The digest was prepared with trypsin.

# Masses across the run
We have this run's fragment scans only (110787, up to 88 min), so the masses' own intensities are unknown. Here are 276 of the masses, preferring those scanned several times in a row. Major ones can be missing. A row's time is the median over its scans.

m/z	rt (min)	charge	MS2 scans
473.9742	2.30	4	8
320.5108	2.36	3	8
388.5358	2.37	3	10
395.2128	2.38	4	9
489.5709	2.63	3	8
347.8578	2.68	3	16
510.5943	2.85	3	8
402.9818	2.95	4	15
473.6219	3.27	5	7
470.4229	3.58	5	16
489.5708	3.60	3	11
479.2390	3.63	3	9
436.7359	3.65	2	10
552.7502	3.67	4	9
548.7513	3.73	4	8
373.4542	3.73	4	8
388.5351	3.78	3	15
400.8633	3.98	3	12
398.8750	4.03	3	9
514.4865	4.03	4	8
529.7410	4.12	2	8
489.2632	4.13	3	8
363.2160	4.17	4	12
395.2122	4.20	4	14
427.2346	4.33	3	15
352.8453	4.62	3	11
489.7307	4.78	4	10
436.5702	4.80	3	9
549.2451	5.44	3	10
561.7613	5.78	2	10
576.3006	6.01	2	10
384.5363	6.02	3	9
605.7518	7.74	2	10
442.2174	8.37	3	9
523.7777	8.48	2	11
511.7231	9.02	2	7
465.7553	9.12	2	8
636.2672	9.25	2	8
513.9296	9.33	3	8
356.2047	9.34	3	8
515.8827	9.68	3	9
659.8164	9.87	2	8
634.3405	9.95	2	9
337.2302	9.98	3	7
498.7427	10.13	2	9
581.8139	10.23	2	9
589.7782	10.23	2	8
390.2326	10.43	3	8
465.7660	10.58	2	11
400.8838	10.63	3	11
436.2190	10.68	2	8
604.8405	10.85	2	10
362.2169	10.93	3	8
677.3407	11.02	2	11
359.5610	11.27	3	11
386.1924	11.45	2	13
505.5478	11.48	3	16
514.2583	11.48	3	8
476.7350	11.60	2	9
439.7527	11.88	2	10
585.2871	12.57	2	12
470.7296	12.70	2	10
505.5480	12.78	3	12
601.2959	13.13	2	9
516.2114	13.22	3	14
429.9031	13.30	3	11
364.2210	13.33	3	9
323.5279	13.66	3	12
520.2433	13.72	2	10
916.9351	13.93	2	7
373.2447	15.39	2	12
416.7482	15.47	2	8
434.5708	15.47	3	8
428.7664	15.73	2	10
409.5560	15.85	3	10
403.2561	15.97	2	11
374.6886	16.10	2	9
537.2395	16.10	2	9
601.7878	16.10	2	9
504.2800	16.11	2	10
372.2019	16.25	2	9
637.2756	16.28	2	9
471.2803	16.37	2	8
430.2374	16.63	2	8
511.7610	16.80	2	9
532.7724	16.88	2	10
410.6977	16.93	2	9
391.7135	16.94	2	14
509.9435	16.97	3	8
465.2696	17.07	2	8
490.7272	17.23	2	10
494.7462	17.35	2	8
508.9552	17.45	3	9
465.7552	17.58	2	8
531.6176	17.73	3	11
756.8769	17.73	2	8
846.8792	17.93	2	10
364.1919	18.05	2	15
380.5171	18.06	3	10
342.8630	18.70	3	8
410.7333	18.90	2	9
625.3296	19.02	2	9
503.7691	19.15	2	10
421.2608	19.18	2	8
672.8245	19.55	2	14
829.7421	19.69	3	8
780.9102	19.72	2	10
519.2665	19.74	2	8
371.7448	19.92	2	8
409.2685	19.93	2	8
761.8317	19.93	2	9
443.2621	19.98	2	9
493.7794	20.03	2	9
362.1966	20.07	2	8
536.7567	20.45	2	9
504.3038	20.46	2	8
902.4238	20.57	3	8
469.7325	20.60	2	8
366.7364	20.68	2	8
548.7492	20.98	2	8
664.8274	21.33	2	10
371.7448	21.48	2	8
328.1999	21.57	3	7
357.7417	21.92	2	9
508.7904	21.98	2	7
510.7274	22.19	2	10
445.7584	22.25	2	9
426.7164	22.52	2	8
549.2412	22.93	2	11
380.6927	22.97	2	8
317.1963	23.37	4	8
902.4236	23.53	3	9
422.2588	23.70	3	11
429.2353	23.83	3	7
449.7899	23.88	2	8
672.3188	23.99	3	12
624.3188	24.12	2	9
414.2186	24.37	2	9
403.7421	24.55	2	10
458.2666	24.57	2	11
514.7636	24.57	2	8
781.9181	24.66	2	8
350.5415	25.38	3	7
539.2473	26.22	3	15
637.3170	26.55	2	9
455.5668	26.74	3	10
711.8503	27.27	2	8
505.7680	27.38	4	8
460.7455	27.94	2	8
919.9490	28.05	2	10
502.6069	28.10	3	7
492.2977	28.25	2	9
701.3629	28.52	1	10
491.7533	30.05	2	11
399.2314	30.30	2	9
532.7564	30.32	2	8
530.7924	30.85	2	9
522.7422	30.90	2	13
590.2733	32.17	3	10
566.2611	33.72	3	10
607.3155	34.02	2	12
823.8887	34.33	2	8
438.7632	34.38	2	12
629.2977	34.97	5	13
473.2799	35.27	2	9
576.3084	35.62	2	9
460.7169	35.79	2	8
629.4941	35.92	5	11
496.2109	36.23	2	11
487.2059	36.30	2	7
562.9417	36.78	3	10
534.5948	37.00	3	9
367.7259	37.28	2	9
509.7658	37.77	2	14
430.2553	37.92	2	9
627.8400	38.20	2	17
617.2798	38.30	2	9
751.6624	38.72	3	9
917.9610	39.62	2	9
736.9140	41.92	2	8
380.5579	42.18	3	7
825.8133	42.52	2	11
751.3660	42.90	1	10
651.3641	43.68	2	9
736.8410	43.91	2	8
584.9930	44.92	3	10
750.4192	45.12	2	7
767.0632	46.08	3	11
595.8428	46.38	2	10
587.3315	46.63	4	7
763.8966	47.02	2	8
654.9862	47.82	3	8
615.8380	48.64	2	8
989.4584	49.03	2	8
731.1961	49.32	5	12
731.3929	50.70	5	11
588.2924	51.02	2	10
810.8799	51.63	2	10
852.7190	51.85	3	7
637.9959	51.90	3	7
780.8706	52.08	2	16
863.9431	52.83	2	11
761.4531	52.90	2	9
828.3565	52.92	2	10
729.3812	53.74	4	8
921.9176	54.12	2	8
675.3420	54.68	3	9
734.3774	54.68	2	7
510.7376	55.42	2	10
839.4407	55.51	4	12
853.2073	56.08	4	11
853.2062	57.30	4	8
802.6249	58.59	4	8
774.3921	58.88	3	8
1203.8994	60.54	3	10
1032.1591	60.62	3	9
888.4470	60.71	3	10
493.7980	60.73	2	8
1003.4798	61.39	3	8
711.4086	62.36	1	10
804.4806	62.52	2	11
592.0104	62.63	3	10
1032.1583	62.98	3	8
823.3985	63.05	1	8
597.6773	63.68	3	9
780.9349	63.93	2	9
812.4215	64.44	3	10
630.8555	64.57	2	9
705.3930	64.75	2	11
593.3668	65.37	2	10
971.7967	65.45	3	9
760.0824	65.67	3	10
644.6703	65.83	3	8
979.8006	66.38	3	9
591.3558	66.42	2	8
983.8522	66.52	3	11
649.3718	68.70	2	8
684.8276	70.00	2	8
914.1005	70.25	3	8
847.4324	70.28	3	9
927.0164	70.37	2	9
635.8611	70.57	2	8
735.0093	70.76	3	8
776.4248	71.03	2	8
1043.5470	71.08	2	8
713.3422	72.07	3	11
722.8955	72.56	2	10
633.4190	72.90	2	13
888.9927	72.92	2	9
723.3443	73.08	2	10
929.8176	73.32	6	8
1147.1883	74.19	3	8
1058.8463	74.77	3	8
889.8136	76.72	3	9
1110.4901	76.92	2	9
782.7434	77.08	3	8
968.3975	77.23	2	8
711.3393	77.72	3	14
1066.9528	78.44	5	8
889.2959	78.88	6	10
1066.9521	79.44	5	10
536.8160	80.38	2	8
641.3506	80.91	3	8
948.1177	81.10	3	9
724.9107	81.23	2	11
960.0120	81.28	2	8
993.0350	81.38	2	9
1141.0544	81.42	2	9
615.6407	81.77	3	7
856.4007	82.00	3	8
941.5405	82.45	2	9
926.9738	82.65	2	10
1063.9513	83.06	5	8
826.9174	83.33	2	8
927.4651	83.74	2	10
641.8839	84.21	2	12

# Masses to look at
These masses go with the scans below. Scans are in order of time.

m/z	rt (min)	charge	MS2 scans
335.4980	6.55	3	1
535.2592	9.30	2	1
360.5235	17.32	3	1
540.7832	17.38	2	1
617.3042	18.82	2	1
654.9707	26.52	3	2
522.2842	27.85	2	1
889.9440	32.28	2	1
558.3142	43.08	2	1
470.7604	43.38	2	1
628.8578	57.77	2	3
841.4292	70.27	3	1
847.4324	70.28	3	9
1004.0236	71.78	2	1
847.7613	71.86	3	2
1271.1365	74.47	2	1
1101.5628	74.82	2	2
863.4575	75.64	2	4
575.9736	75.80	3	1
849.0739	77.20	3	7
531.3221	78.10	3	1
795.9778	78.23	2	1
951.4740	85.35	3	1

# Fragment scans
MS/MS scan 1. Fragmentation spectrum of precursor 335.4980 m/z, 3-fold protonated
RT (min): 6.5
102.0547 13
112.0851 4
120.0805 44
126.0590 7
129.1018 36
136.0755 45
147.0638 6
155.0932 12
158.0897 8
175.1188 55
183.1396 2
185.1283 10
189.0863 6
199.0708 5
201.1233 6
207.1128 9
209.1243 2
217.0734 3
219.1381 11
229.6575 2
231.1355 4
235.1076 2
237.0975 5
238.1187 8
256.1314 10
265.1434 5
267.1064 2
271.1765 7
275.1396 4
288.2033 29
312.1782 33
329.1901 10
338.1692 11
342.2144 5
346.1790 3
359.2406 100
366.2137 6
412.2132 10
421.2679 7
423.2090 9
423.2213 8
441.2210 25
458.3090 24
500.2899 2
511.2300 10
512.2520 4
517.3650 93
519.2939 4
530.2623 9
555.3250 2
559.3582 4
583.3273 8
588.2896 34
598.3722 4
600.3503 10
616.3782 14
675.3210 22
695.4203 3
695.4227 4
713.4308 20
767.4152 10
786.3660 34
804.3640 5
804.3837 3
Interpretation: SIESFEHR
Match probability: 99%
Assignments:
ion	m/z
imm. E	102.0547
imm. F	120.0805
y1	175.1188
b2	201.1233
y2	312.1782
y3-H2O	423.2090
y3	441.2210
y4	588.2896
y5	675.3210
y6	804.3640

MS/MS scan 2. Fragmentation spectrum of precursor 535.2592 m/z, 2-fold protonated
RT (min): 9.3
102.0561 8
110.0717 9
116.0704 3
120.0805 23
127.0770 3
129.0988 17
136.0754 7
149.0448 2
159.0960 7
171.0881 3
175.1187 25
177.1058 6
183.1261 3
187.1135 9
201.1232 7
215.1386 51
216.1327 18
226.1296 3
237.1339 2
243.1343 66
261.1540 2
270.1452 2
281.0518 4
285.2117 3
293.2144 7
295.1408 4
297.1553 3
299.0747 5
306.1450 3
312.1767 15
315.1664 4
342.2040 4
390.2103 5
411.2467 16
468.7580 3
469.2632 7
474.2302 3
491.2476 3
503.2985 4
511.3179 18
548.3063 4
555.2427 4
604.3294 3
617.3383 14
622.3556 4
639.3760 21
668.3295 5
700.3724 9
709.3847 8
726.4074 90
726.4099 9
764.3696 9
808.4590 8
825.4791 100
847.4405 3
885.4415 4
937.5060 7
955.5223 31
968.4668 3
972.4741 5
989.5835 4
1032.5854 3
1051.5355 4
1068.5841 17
Interpretation: TGFM(+15.99)NLNTR
Match probability: 90%
Assignments:
ion	m/z
imm. F	120.0805
y1	175.1187
b3	306.1450
y3	390.2103
y4	503.2985
y5	617.3383
y6-CH4SO	700.3724
y6	764.3696
y7-CH4SO	847.4405
y8	968.4668

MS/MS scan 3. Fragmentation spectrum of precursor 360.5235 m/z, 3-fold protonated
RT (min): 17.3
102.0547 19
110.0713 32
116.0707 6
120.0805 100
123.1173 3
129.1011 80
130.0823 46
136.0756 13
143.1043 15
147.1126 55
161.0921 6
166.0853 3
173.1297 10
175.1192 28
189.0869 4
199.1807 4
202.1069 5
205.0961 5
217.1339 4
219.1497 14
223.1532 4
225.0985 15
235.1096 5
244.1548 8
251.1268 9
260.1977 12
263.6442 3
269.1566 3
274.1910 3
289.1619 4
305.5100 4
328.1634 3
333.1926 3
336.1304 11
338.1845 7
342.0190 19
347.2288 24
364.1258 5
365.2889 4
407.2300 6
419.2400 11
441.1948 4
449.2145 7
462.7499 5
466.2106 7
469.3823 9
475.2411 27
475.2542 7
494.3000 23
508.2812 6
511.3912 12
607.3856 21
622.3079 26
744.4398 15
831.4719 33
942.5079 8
Interpretation: M(+15.99)TSHLFSLK
Match probability: 99%
Assignments:
ion	m/z
imm. H	110.0713
imm. F	120.0805
y1-H2O	129.1011
y1	147.1126
y2	260.1977
int. SHL	338.1845
y3	347.2288
y7-H2O^2+	407.2300
y4	494.3000
y5	607.3856
y6	744.4398
y7	831.4719

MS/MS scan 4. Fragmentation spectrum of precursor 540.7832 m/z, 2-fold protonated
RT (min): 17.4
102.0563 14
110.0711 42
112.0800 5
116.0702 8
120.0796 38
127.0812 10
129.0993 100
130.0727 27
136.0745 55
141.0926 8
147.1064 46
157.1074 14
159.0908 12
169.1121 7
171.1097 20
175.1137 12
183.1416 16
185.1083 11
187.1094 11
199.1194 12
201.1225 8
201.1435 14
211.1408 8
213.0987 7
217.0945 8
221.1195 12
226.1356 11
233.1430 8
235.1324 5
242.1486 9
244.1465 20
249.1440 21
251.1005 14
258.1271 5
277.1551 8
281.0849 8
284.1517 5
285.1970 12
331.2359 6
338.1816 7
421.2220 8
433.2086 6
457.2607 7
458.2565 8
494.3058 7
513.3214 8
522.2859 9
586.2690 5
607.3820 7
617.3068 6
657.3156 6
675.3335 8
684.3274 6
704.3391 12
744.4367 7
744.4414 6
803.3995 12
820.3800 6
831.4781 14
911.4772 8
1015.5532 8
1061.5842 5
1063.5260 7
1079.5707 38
Interpretation: M(+15.99)TSHLFSLK with an M+1 precursor
Match probability: 75%
Assignments:
ion	m/z
imm. H	110.0711
imm. F	120.0796
y8-NH3^2+	458.2565
y4	494.3058
b5	586.2690
y5	607.3820
y6	744.4414
b7	820.3800
y7	831.4781

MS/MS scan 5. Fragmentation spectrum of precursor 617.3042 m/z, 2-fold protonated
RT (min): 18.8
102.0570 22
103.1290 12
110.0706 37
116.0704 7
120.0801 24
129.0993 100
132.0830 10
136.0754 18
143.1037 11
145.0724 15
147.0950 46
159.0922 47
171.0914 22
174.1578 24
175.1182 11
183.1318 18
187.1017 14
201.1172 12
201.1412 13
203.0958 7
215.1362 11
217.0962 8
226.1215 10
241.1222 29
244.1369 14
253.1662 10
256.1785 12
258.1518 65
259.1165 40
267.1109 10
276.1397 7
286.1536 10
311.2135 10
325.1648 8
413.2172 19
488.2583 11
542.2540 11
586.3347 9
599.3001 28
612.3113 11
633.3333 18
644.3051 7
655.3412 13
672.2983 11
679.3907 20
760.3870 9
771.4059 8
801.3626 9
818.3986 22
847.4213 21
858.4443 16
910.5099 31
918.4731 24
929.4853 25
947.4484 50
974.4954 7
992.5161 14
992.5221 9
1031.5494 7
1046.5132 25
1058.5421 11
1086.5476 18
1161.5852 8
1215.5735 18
Interpretation: WVEYLEHEK with an M+1 precursor
Match probability: 99%
Assignments:
ion	m/z
imm. H	110.0706
imm. Y	136.0754
imm. W	159.0922
b2	286.1536
y3	413.2172
y4	542.2540
y5	655.3412
y6-NH3	801.3626
y6	818.3986
y7	947.4484
y8	1046.5132

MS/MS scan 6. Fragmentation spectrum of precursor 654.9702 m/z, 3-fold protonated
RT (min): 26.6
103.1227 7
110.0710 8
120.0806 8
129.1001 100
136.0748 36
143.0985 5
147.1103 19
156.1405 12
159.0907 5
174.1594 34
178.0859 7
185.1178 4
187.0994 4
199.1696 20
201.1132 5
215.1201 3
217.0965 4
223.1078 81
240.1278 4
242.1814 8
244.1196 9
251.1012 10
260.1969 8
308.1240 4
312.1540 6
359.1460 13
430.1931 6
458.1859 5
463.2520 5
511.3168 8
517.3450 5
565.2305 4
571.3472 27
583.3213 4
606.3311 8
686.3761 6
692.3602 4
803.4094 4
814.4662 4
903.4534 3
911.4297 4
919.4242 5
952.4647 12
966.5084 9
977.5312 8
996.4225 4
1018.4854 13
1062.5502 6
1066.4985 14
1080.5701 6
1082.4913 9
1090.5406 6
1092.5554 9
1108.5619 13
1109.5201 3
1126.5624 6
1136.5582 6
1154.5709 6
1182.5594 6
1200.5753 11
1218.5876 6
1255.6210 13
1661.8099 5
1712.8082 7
Interpretation: SYGADDVYDYKDPDVIK
Match probability: 99%
Assignments:
ion	m/z
imm. Y	136.0748
y1	147.1103
a2	223.1078
b2	251.1012
y2	260.1969
b3	308.1240
int. PDV	312.1540
y5	571.3472
y6	686.3761
y7	814.4662
y8	977.5312
y9	1092.5554
y10	1255.6210
y15	1712.8082

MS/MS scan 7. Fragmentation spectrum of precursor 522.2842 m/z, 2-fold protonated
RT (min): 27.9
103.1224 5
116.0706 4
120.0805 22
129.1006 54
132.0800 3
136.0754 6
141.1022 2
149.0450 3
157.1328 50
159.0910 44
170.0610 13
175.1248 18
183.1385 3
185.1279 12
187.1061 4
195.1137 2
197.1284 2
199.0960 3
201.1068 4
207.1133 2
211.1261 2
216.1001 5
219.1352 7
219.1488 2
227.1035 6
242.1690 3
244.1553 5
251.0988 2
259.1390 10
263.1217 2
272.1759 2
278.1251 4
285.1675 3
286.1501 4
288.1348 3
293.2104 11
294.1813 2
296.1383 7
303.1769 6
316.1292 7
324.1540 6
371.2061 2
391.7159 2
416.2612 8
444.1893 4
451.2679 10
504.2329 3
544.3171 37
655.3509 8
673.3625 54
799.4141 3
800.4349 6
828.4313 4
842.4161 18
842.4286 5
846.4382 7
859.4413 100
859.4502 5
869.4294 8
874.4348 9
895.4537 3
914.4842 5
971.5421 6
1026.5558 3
Interpretation: AIWEQIQR
Match probability: 99%
Assignments:
ion	m/z
a2	157.1328
imm. W	159.0910
b2	185.1279
y2-H2O	285.1675
y2-NH3	286.1501
int. WE-CO	288.1348
y2	303.1769
int. WE	316.1292
b3	371.2061
y3	416.2612
int. WEQ	444.1893
y4	544.3171
y5-H2O	655.3509
y5	673.3625
y6-NH3	842.4161
y6	859.4413

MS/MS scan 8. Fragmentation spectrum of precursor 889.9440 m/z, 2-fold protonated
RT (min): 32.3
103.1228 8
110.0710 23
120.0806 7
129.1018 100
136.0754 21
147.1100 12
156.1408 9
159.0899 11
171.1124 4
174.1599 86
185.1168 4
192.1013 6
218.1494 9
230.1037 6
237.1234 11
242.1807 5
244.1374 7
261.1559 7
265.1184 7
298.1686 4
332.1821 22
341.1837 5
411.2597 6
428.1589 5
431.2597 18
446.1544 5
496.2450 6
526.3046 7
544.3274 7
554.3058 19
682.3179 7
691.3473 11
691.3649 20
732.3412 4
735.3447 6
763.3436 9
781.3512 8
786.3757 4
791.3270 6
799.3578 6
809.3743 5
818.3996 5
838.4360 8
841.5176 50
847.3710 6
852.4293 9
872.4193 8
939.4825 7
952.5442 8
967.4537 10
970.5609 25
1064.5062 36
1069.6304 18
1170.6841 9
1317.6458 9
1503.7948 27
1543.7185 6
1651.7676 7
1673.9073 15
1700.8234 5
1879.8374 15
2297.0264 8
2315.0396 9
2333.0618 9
Interpretation: YTDDNTVEPSLIVANK
Match probability: 99%
Assignments:
ion	m/z
y1-H2O	129.1018
imm. Y	136.0754
y1	147.1100
a2	237.1234
y2	261.1559
b2	265.1184
int. PSLI	411.2597
y4	431.2597
int. TDDN	446.1544
y10-H2O^2+	526.3046
y13-H2O^2+	691.3649
b7-H2O	791.3270
y8	841.5176
y9-H2O	952.5442
y9	970.5609
y10	1069.6304
y11	1170.6841

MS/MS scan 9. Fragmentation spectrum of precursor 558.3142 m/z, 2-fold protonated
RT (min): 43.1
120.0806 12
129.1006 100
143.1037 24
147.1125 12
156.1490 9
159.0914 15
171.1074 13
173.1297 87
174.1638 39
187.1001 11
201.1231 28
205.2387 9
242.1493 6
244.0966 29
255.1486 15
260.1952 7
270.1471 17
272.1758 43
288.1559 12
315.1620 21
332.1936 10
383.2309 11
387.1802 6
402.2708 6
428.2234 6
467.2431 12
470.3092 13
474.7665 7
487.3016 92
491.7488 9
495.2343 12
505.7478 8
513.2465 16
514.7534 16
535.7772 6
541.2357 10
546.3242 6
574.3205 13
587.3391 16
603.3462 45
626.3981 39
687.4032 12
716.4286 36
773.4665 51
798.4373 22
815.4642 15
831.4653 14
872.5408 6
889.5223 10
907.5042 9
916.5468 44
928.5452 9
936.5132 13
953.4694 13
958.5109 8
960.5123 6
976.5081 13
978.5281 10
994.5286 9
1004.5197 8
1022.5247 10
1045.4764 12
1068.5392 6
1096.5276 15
Interpretation: AGDVFGVVVPR
Match probability: 99%
Assignments:
ion	m/z
imm. F	120.0806
b3	244.0966
y2-NH3	255.1486
y2	272.1758
y4	470.3092
y6	626.3981
y7	773.4665
y8	872.5408

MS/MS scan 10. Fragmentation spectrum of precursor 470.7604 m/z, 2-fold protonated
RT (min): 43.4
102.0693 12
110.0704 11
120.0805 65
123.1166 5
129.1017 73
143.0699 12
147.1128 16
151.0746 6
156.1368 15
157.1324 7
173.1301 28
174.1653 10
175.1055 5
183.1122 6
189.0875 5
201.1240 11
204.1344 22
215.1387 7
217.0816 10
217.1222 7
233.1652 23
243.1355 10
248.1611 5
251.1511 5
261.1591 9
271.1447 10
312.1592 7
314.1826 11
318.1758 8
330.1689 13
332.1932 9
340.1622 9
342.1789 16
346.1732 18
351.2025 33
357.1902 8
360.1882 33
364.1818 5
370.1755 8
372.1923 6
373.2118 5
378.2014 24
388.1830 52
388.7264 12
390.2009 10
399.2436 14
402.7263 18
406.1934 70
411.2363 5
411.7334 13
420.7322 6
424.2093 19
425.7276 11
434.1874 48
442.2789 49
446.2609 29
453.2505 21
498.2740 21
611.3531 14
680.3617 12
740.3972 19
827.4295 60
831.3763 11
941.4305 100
Interpretation: LSELFFGK
Match probability: 99%
Assignments:
ion	m/z
imm. F	120.0805
y1-H2O	129.1017
y1	147.1128
a2	173.1301
b2-H2O	183.1122
b2	201.1240
y2	204.1344
b3-H2O	312.1592
b3	330.1689
y3	351.2025
int. ELF-H2O	372.1923
int. ELF	390.2009
y4	498.2740
y5	611.3531
y6	740.3972
y7	827.4295

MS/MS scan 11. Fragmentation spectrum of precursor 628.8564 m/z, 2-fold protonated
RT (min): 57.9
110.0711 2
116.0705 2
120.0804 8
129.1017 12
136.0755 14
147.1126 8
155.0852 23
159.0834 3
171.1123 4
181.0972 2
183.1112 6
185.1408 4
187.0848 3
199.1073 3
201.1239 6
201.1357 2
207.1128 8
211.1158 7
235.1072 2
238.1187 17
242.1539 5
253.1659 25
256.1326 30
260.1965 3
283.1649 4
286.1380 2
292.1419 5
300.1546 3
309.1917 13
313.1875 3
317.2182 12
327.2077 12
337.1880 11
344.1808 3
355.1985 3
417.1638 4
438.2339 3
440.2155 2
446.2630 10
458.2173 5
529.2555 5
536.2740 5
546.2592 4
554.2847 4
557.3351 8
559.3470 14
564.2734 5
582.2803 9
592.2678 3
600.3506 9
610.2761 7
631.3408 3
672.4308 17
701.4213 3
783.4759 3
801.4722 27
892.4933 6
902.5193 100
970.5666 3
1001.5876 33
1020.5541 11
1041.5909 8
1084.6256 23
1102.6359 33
Interpretation: GPTVTEILEGLK
Match probability: 99%
Assignments:
ion	m/z
y1-H2O	129.1017
y1	147.1126
int. GL	171.1123
int. PT-H2O	181.0972
int. TV-H2O	183.1112
int. PT	199.1073
int. TV	201.1239
b3-H2O	238.1187
b3	256.1326
y2	260.1965
int. LEG	300.1546
y3	317.2182
b4-H2O	337.1880
int. TEI	344.1808
b4	355.1985
b5-H2O	438.2339
y4	446.2630
y5	559.3470
y11^2+	600.3506
y6	672.4308
y7	801.4722
y8	902.5193
y9	1001.5876
y10-H2O	1084.6256
y10	1102.6359

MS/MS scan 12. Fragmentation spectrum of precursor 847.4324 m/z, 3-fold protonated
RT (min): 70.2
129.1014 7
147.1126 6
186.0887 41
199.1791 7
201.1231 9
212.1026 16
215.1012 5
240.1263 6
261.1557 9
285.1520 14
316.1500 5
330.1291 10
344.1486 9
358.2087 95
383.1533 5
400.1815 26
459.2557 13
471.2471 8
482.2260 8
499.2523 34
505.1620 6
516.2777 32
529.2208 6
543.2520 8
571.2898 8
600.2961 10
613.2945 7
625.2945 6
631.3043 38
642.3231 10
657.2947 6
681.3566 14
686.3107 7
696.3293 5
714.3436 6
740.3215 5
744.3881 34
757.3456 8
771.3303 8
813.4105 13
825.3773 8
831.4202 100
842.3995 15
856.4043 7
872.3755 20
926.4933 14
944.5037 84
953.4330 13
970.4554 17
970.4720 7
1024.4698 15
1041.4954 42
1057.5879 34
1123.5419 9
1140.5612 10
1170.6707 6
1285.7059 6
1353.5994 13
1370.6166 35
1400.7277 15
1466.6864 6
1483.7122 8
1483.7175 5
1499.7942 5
Interpretation: ANVDVTNQQAVDDLLLSLDGTPNK
Match probability: 99%
Assignments:
ion	m/z
y1-H2O	129.1014
y1	147.1126
b2	186.0887
int. VT	201.1231
int. PN	212.1026
int. VD	215.1012
y2	261.1557
b3	285.1520
int. DVT	316.1500
int. VDD	330.1291
y3	358.2087
b4-NH3	383.1533
b4	400.1815
y4	459.2557
b5-NH3	482.2260
b5	499.2523
y5	516.2777
b6	600.2961
y6-H2O	613.2945
y6	631.3043
b7-H2O	696.3293
b7	714.3436
y7	744.3881
y8-H2O	813.4105
b8-NH3	825.3773
y8	831.4202
b8	842.3995
y9-H2O	926.4933
y9	944.5037
b9-NH3	953.4330
b9	970.4554
b10-NH3	1024.4698
b10	1041.4954
y10	1057.5879
b11-NH3	1123.5419
b11	1140.5612
y11	1170.6707
y12	1285.7059
b13-NH3	1353.5994
b13	1370.6166
y13	1400.7277
b14-NH3	1466.6864
b14	1483.7122
y14	1499.7942

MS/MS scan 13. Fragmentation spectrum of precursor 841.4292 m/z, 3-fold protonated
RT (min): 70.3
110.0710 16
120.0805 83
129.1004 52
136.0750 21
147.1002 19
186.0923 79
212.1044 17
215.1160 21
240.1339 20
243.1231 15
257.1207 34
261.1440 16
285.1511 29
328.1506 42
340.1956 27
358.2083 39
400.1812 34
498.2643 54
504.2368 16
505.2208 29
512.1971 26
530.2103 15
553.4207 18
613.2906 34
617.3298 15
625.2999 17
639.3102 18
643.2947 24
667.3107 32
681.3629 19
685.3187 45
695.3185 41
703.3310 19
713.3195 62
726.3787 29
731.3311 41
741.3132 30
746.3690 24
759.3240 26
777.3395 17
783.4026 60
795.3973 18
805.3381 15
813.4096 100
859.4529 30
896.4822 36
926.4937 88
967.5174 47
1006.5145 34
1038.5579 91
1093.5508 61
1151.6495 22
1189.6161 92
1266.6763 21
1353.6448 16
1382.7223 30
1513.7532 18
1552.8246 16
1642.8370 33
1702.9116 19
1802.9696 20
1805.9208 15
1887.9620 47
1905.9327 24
Interpretation: ANVDVTNQQAVDDLLLSLDGT(-18.01)PNK
Match probability: 40%
Assignments:
ion	m/z
y1-H2O	129.1004
b3	285.1511
y3-H2O	340.1956
y3	358.2083
b4	400.1812
y5	498.2643
y6	613.2906
y7	726.3787
y8-H2O	795.3973
y8	813.4096
y9	926.4937
y13	1382.7223
y15	1552.8246
y18-NH3	1905.9327

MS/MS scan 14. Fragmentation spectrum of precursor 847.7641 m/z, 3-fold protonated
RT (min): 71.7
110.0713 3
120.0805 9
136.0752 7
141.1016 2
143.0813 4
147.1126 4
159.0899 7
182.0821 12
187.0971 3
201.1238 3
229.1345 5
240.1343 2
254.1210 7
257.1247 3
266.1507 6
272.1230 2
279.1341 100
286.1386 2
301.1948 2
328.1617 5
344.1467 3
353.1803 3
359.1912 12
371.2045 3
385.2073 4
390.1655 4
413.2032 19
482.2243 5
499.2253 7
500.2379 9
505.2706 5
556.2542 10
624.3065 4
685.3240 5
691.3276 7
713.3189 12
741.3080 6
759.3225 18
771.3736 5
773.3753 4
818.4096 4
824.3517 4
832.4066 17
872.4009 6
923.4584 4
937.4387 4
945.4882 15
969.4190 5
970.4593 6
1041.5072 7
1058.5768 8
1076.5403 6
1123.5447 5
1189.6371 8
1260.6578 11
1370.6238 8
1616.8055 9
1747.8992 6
Relative to scan 12, the neutral mass is about 1.00 Da heavier. Shared peaks include that scan's b9, b10, b13 and y1. Moved by the same mass: that scan's y8 to 832.4066, y9 to 945.4882, y10 to 1058.5768.
Interpretation: ANVDVTNQQAVDDLLLSLDGTPN(+0.98)K
Match probability: 80%
Assignments:
ion	m/z
y1	147.1126
int. AVD	286.1386
int. QQA	328.1617
int. DDL	344.1467
y3	359.1912
b5-NH3	482.2243
y5-NH3	500.2379
y8	832.4066
y9	945.4882
b9	970.4593
b10	1041.5072
y10	1058.5768
b11-NH3	1123.5447
b13	1370.6238

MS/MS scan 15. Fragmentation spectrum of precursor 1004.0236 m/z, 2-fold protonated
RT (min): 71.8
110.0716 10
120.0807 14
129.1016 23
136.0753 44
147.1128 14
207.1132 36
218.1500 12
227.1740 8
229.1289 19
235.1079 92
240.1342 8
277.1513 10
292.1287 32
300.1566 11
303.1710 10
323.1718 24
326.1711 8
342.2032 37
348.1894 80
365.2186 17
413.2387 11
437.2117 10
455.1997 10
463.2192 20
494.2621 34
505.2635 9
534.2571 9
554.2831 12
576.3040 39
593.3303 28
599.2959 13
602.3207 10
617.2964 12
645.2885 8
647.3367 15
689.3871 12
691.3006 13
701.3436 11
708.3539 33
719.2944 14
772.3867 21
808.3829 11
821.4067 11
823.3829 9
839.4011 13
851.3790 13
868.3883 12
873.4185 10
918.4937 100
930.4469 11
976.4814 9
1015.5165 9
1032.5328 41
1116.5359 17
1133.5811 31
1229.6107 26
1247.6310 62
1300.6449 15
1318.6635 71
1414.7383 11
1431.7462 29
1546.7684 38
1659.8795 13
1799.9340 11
Interpretation: AYILDLANTNPLDVEFAK
Match probability: 99%
Assignments:
ion	m/z
imm. F	120.0807
y1-H2O	129.1016
imm. Y	136.0753
y1	147.1128
a2	207.1132
y2	218.1500
int. IL	227.1740
b2	235.1079
int. DLA	300.1566
int. PLD	326.1711
int. ILD	342.2032
b3	348.1894
y3	365.2186
int. LDLA	413.2387
y4	494.2621
int. YILD	505.2635
int. PLDVE	554.2831
b5	576.3040
y5	593.3303
b6	689.3871
y6	708.3539
y8	918.4937
y9-NH3	1015.5165
y9	1032.5328
y10	1133.5811
y11-H2O	1229.6107
y11	1247.6310
y12-H2O	1300.6449
y12	1318.6635
y13	1431.7462
y14	1546.7684

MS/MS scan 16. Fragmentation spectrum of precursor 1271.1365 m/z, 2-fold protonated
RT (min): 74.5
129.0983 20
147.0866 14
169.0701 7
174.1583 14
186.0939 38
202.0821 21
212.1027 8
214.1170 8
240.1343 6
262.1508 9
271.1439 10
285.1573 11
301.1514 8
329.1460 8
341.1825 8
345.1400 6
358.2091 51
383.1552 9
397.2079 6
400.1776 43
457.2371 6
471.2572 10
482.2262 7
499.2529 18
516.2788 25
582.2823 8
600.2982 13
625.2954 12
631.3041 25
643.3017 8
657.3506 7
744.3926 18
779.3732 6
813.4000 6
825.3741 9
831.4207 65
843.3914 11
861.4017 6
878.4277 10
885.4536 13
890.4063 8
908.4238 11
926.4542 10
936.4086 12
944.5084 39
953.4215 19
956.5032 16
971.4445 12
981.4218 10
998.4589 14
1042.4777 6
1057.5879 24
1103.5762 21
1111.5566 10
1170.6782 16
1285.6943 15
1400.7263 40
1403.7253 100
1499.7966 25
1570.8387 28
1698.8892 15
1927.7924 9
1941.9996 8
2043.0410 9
Compared with scan 12, this peptide measures about 0.98 Da heavier. Recurring here: scan 12's y7, y8, y9, y10, y11, y12, y13 and y14. Shifted by that mass: that scan's b8 to 843.3914, b9 to 971.4445, b10 to 1042.4777.
Interpretation: ANVDVTN(+0.98)QQAVDDLLLSLDGTPNK
Match probability: 70%
Not ruled out: ANVDVTNQ(+0.98)QAVDDLLLSLDGTPNK (prob. 25%)
Same sequence; the site is what is uncertain.
Assignments for the leading candidate:
ion	m/z
int. PN	212.1027
int. NV	214.1170
b3	285.1573
int. NVD	329.1460
y3-NH3	341.1825
int. TN(+0.98)Q	345.1400
y3	358.2091
b4-NH3	383.1552
b4	400.1776
a5	471.2572
b5-NH3	482.2262
b5	499.2529
y5	516.2788
b6-H2O	582.2823
b6	600.2982
y6	631.3041
y7	744.3926
y8-H2O	813.4000
b8-H2O	825.3741
y8	831.4207
b8	843.3914
y9	944.5084
b9-H2O	953.4215
b9	971.4445
b10	1042.4777
y10	1057.5879
y11	1170.6782
y12	1285.6943
y13	1400.7263
y14	1499.7966
y15	1570.8387
y16	1698.8892
y18	1941.9996
y19	2043.0410

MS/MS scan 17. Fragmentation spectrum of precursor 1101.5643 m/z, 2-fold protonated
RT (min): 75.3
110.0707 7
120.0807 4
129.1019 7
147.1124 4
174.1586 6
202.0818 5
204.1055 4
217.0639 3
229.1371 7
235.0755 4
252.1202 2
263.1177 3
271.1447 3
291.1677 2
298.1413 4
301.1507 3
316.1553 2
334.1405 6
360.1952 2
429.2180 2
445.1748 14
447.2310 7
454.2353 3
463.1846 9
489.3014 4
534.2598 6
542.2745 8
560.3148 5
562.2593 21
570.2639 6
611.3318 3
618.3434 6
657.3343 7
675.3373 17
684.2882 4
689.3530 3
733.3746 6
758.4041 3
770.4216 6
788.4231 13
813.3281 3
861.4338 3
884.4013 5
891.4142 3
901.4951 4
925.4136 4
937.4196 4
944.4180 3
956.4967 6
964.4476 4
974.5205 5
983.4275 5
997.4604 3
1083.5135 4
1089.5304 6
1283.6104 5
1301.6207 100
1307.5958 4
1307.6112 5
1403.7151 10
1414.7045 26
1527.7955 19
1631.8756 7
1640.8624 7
Interpretation: DLSM(+15.99)VILLPDDIQDEATGLK
Match probability: 99%
Assignments:
ion	m/z
y1-H2O	129.1019
y1	147.1124
int. SM(+15.99)-H2O	217.0639
int. SM(+15.99)	235.0755
b3-H2O	298.1413
b3	316.1553
int. SM(+15.99)V	334.1405
int. M(+15.99)VI	360.1952
b4-H2O	445.1748
b4	463.1846
y5	489.3014
a5	534.2598
b5	562.2593
y6	618.3434
b6-H2O	657.3343
b6	675.3373
y7	733.3746
b7-H2O	770.4216
b7	788.4231
y8	861.4338
b8	901.4951
y9-H2O	956.4967
y9	974.5205
y10	1089.5304
y12-H2O	1283.6104
y12	1301.6207
y13	1414.7045
y14	1527.7955
y15	1640.8624

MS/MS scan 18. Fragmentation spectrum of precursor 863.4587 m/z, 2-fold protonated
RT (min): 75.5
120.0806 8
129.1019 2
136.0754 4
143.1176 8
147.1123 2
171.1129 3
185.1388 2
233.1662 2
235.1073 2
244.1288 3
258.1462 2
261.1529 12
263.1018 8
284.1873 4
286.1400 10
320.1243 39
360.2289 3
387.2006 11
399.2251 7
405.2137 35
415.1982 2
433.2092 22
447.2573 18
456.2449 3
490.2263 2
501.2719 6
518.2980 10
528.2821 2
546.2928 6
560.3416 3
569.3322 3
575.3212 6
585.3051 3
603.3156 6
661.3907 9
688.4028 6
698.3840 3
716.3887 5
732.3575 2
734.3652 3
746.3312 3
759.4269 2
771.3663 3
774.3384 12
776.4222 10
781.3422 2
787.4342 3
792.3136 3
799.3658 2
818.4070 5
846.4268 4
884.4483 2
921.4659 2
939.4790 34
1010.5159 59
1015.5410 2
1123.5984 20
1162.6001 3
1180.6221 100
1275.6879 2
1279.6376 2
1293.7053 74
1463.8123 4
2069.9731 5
Interpretation: FDGILGLAYDTISVNK
Match probability: 99%
Assignments:
ion	m/z
imm. F	120.0806
y1-H2O	129.1019
imm. Y	136.0754
int. GI-CO	143.1176
y1	147.1123
int. GI	171.1129
a2	235.1073
y2-NH3	244.1288
y2	261.1529
b2	263.1018
int. DGI	286.1400
b3	320.1243
y3	360.2289
int. DGIL	399.2251
a4	405.2137
b4-H2O	415.1982
b4	433.2092
y4	447.2573
a5	518.2980
b5-H2O	528.2821
b5	546.2928
y5	560.3416
a6	575.3212
b6-H2O	585.3051
b6	603.3156
y6	661.3907
b7-H2O	698.3840
y7	776.4222
b8	787.4342
y8-H2O	921.4659
y8	939.4790
y9	1010.5159
y10	1123.5984
y11-H2O	1162.6001
y11	1180.6221
y12-H2O	1275.6879
y12	1293.7053
y14	1463.8123

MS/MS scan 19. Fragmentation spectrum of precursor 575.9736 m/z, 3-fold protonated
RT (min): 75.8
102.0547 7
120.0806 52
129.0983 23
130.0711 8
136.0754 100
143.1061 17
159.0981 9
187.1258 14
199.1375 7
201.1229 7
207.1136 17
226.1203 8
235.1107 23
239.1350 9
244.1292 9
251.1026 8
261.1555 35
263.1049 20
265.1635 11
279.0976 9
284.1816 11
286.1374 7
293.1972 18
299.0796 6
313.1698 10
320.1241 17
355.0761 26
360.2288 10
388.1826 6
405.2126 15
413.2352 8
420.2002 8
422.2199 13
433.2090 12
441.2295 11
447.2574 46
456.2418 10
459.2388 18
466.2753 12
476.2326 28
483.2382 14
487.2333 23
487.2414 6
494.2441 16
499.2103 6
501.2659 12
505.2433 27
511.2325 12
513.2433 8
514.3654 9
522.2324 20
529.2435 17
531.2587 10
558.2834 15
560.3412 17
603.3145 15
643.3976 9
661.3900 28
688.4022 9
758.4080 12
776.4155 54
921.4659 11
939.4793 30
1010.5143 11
Same neutral mass as scan 18, at another charge and at about the same time. The peaks in common include that scan's y2, y3, y4, y5, y6, y7, y8 and y9.
Interpretation: FDGILGLAYDTISVNK
Match probability: 99%
Assignments:
ion	m/z
imm. F	120.0806
imm. Y	136.0754
int. IS	201.1229
a2	235.1107
y2-NH3	244.1292
int. YD-CO	251.1026
y2	261.1555
b2	263.1049
int. YD	279.0976
b3	320.1241
y3	360.2288
a4	405.2126
b4	433.2090
y4	447.2574
y5	560.3412
b6	603.3145
y6	661.3900
y7-H2O	758.4080
y7	776.4155
y8-H2O	921.4659
y8	939.4793
y9	1010.5143

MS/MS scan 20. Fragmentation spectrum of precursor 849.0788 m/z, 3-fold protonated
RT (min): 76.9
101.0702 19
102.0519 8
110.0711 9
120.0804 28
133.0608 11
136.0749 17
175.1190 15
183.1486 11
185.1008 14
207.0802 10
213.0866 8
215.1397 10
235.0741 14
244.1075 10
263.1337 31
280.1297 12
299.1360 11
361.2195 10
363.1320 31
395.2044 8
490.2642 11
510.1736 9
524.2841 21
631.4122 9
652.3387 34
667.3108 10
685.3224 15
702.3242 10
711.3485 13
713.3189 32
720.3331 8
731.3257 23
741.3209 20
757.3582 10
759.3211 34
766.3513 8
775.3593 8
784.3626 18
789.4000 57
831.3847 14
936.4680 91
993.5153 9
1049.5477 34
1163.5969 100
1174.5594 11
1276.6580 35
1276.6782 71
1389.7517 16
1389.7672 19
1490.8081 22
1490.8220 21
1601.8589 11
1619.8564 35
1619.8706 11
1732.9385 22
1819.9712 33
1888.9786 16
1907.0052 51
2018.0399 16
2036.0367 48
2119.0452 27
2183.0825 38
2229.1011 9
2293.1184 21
Interpretation: M(+15.99)SQM(+15.99)ESSIETIINIFHQYSVR
Match probability: 90%
Assignments:
ion	m/z
imm. Q	101.0702
imm. H	110.0711
imm. F	120.0804
imm. Y	136.0749
y1	175.1190
a2	207.0802
int. TI	215.1397
b2	235.0741
b3-CH4SO	299.1360
y3	361.2195
b3	363.1320
y6^2+	395.2044
b4	510.1736
y4	524.2841
y5	652.3387
y6	789.4000
y7	936.4680
y8	1049.5477
y9	1163.5969
y10	1276.6782
y11	1389.7672
y12	1490.8081
y13	1619.8564
y14	1732.9385
y15	1819.9712
y16-H2O	1888.9786
y16	1907.0052
y17-H2O	2018.0399
y17	2036.0367
y18	2183.0825
y19-H2O	2293.1184

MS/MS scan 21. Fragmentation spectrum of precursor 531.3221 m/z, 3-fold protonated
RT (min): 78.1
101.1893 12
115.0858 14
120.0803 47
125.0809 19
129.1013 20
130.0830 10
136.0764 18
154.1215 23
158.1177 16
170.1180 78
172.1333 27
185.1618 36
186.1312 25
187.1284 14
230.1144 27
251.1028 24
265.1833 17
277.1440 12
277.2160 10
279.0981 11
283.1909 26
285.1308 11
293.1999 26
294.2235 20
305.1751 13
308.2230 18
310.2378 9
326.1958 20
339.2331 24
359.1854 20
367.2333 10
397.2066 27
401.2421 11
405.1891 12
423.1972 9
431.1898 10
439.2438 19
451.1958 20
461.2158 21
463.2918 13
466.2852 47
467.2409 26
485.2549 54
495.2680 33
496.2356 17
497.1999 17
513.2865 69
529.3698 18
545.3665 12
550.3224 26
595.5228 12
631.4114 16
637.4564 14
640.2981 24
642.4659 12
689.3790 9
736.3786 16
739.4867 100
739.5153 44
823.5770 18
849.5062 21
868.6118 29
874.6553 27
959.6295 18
Interpretation: NEPLDAVIPIGVLIK with an M+1 precursor
Match probability: 70%
Assignments:
ion	m/z
y1-H2O	129.1013
y5	529.3698
b6	640.2981
y6	642.4659
y7	739.5153

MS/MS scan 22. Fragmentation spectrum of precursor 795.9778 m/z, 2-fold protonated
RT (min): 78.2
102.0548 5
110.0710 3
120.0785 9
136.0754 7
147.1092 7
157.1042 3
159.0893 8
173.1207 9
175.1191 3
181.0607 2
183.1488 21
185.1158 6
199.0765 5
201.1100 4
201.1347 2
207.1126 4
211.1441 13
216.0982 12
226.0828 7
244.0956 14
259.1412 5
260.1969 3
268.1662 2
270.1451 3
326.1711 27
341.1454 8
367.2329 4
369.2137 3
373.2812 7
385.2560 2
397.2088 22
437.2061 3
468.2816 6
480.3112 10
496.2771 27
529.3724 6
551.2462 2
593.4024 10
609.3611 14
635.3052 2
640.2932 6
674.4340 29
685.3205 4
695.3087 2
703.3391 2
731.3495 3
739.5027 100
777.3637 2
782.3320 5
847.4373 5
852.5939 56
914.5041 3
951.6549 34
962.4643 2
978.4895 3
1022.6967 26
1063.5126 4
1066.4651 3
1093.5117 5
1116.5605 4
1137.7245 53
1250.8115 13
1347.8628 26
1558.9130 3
Interpretation: NEPLDAVIPIGVLIK
Match probability: 99%
Assignments:
ion	m/z
imm. E	102.0548
int. PL-CO	183.1488
int. PL	211.1441
a2	216.0982
b2-H2O	226.0828
b2	244.0956
y2	260.1969
int. PIG	268.1662
int. PLD	326.1711
b3	341.1454
int. PIGV	367.2329
y3	373.2812
int. PLDA	397.2088
b4-NH3	437.2061
int. PLDAV	496.2771
y5	529.3724
b5-H2O	551.2462
int. PIGVLI	593.4024
int. PLDAVI	609.3611
b6	640.2932
y13^2+	674.4340
y7	739.5027
y8	852.5939
y9	951.6549
y10	1022.6967
y11	1137.7245
y12	1250.8115
y13	1347.8628

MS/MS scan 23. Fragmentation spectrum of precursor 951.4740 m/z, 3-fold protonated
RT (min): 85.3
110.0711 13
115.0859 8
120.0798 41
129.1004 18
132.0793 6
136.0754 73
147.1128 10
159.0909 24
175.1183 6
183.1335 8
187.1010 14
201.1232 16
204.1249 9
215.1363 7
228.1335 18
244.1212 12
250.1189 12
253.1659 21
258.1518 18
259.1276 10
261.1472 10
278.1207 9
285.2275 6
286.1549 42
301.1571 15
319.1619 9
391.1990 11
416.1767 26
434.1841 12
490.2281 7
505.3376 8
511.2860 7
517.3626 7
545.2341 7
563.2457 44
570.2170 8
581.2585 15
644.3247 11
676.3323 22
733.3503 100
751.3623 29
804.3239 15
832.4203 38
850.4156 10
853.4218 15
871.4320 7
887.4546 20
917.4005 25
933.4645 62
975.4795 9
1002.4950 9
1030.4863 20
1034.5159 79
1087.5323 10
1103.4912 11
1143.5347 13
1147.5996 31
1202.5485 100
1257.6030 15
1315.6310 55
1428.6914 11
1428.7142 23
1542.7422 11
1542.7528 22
Interpretation: unknown

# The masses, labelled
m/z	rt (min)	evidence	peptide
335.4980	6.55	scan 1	SIESFEHR
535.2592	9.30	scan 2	TGFM(+15.99)NLNTR
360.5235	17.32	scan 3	M(+15.99)TSHLFSLK
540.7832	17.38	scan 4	M(+15.99)TSHLFSLK with an M+1 precursor (uncertain)
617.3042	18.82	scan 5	WVEYLEHEK with an M+1 precursor
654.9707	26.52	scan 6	SYGADDVYDYKDPDVIK
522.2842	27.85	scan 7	AIWEQIQR
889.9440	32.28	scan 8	YTDDNTVEPSLIVANK
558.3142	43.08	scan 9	AGDVFGVVVPR
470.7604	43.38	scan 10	LSELFFGK
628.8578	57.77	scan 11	GPTVTEILEGLK
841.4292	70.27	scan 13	ANVDVTNQQAVDDLLLSLDGT(-18.01)PNK (only a guess)
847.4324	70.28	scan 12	ANVDVTNQQAVDDLLLSLDGTPNK
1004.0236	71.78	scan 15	AYILDLANTNPLDVEFAK
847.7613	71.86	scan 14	ANVDVTNQQAVDDLLLSLDGTPN(+0.98)K (uncertain)
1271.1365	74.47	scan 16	ANVDVTN(+0.98)QQAVDDLLLSLDGTPNK (site uncertain)
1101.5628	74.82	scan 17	DLSM(+15.99)VILLPDDIQDEATGLK
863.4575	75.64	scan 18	FDGILGLAYDTISVNK
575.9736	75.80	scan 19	FDGILGLAYDTISVNK
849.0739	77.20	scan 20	M(+15.99)SQM(+15.99)ESSIETIINIFHQYSVR
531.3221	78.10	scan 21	NEPLDAVIPIGVLIK with an M+1 precursor (uncertain)
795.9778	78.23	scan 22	NEPLDAVIPIGVLIK
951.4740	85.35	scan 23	unknown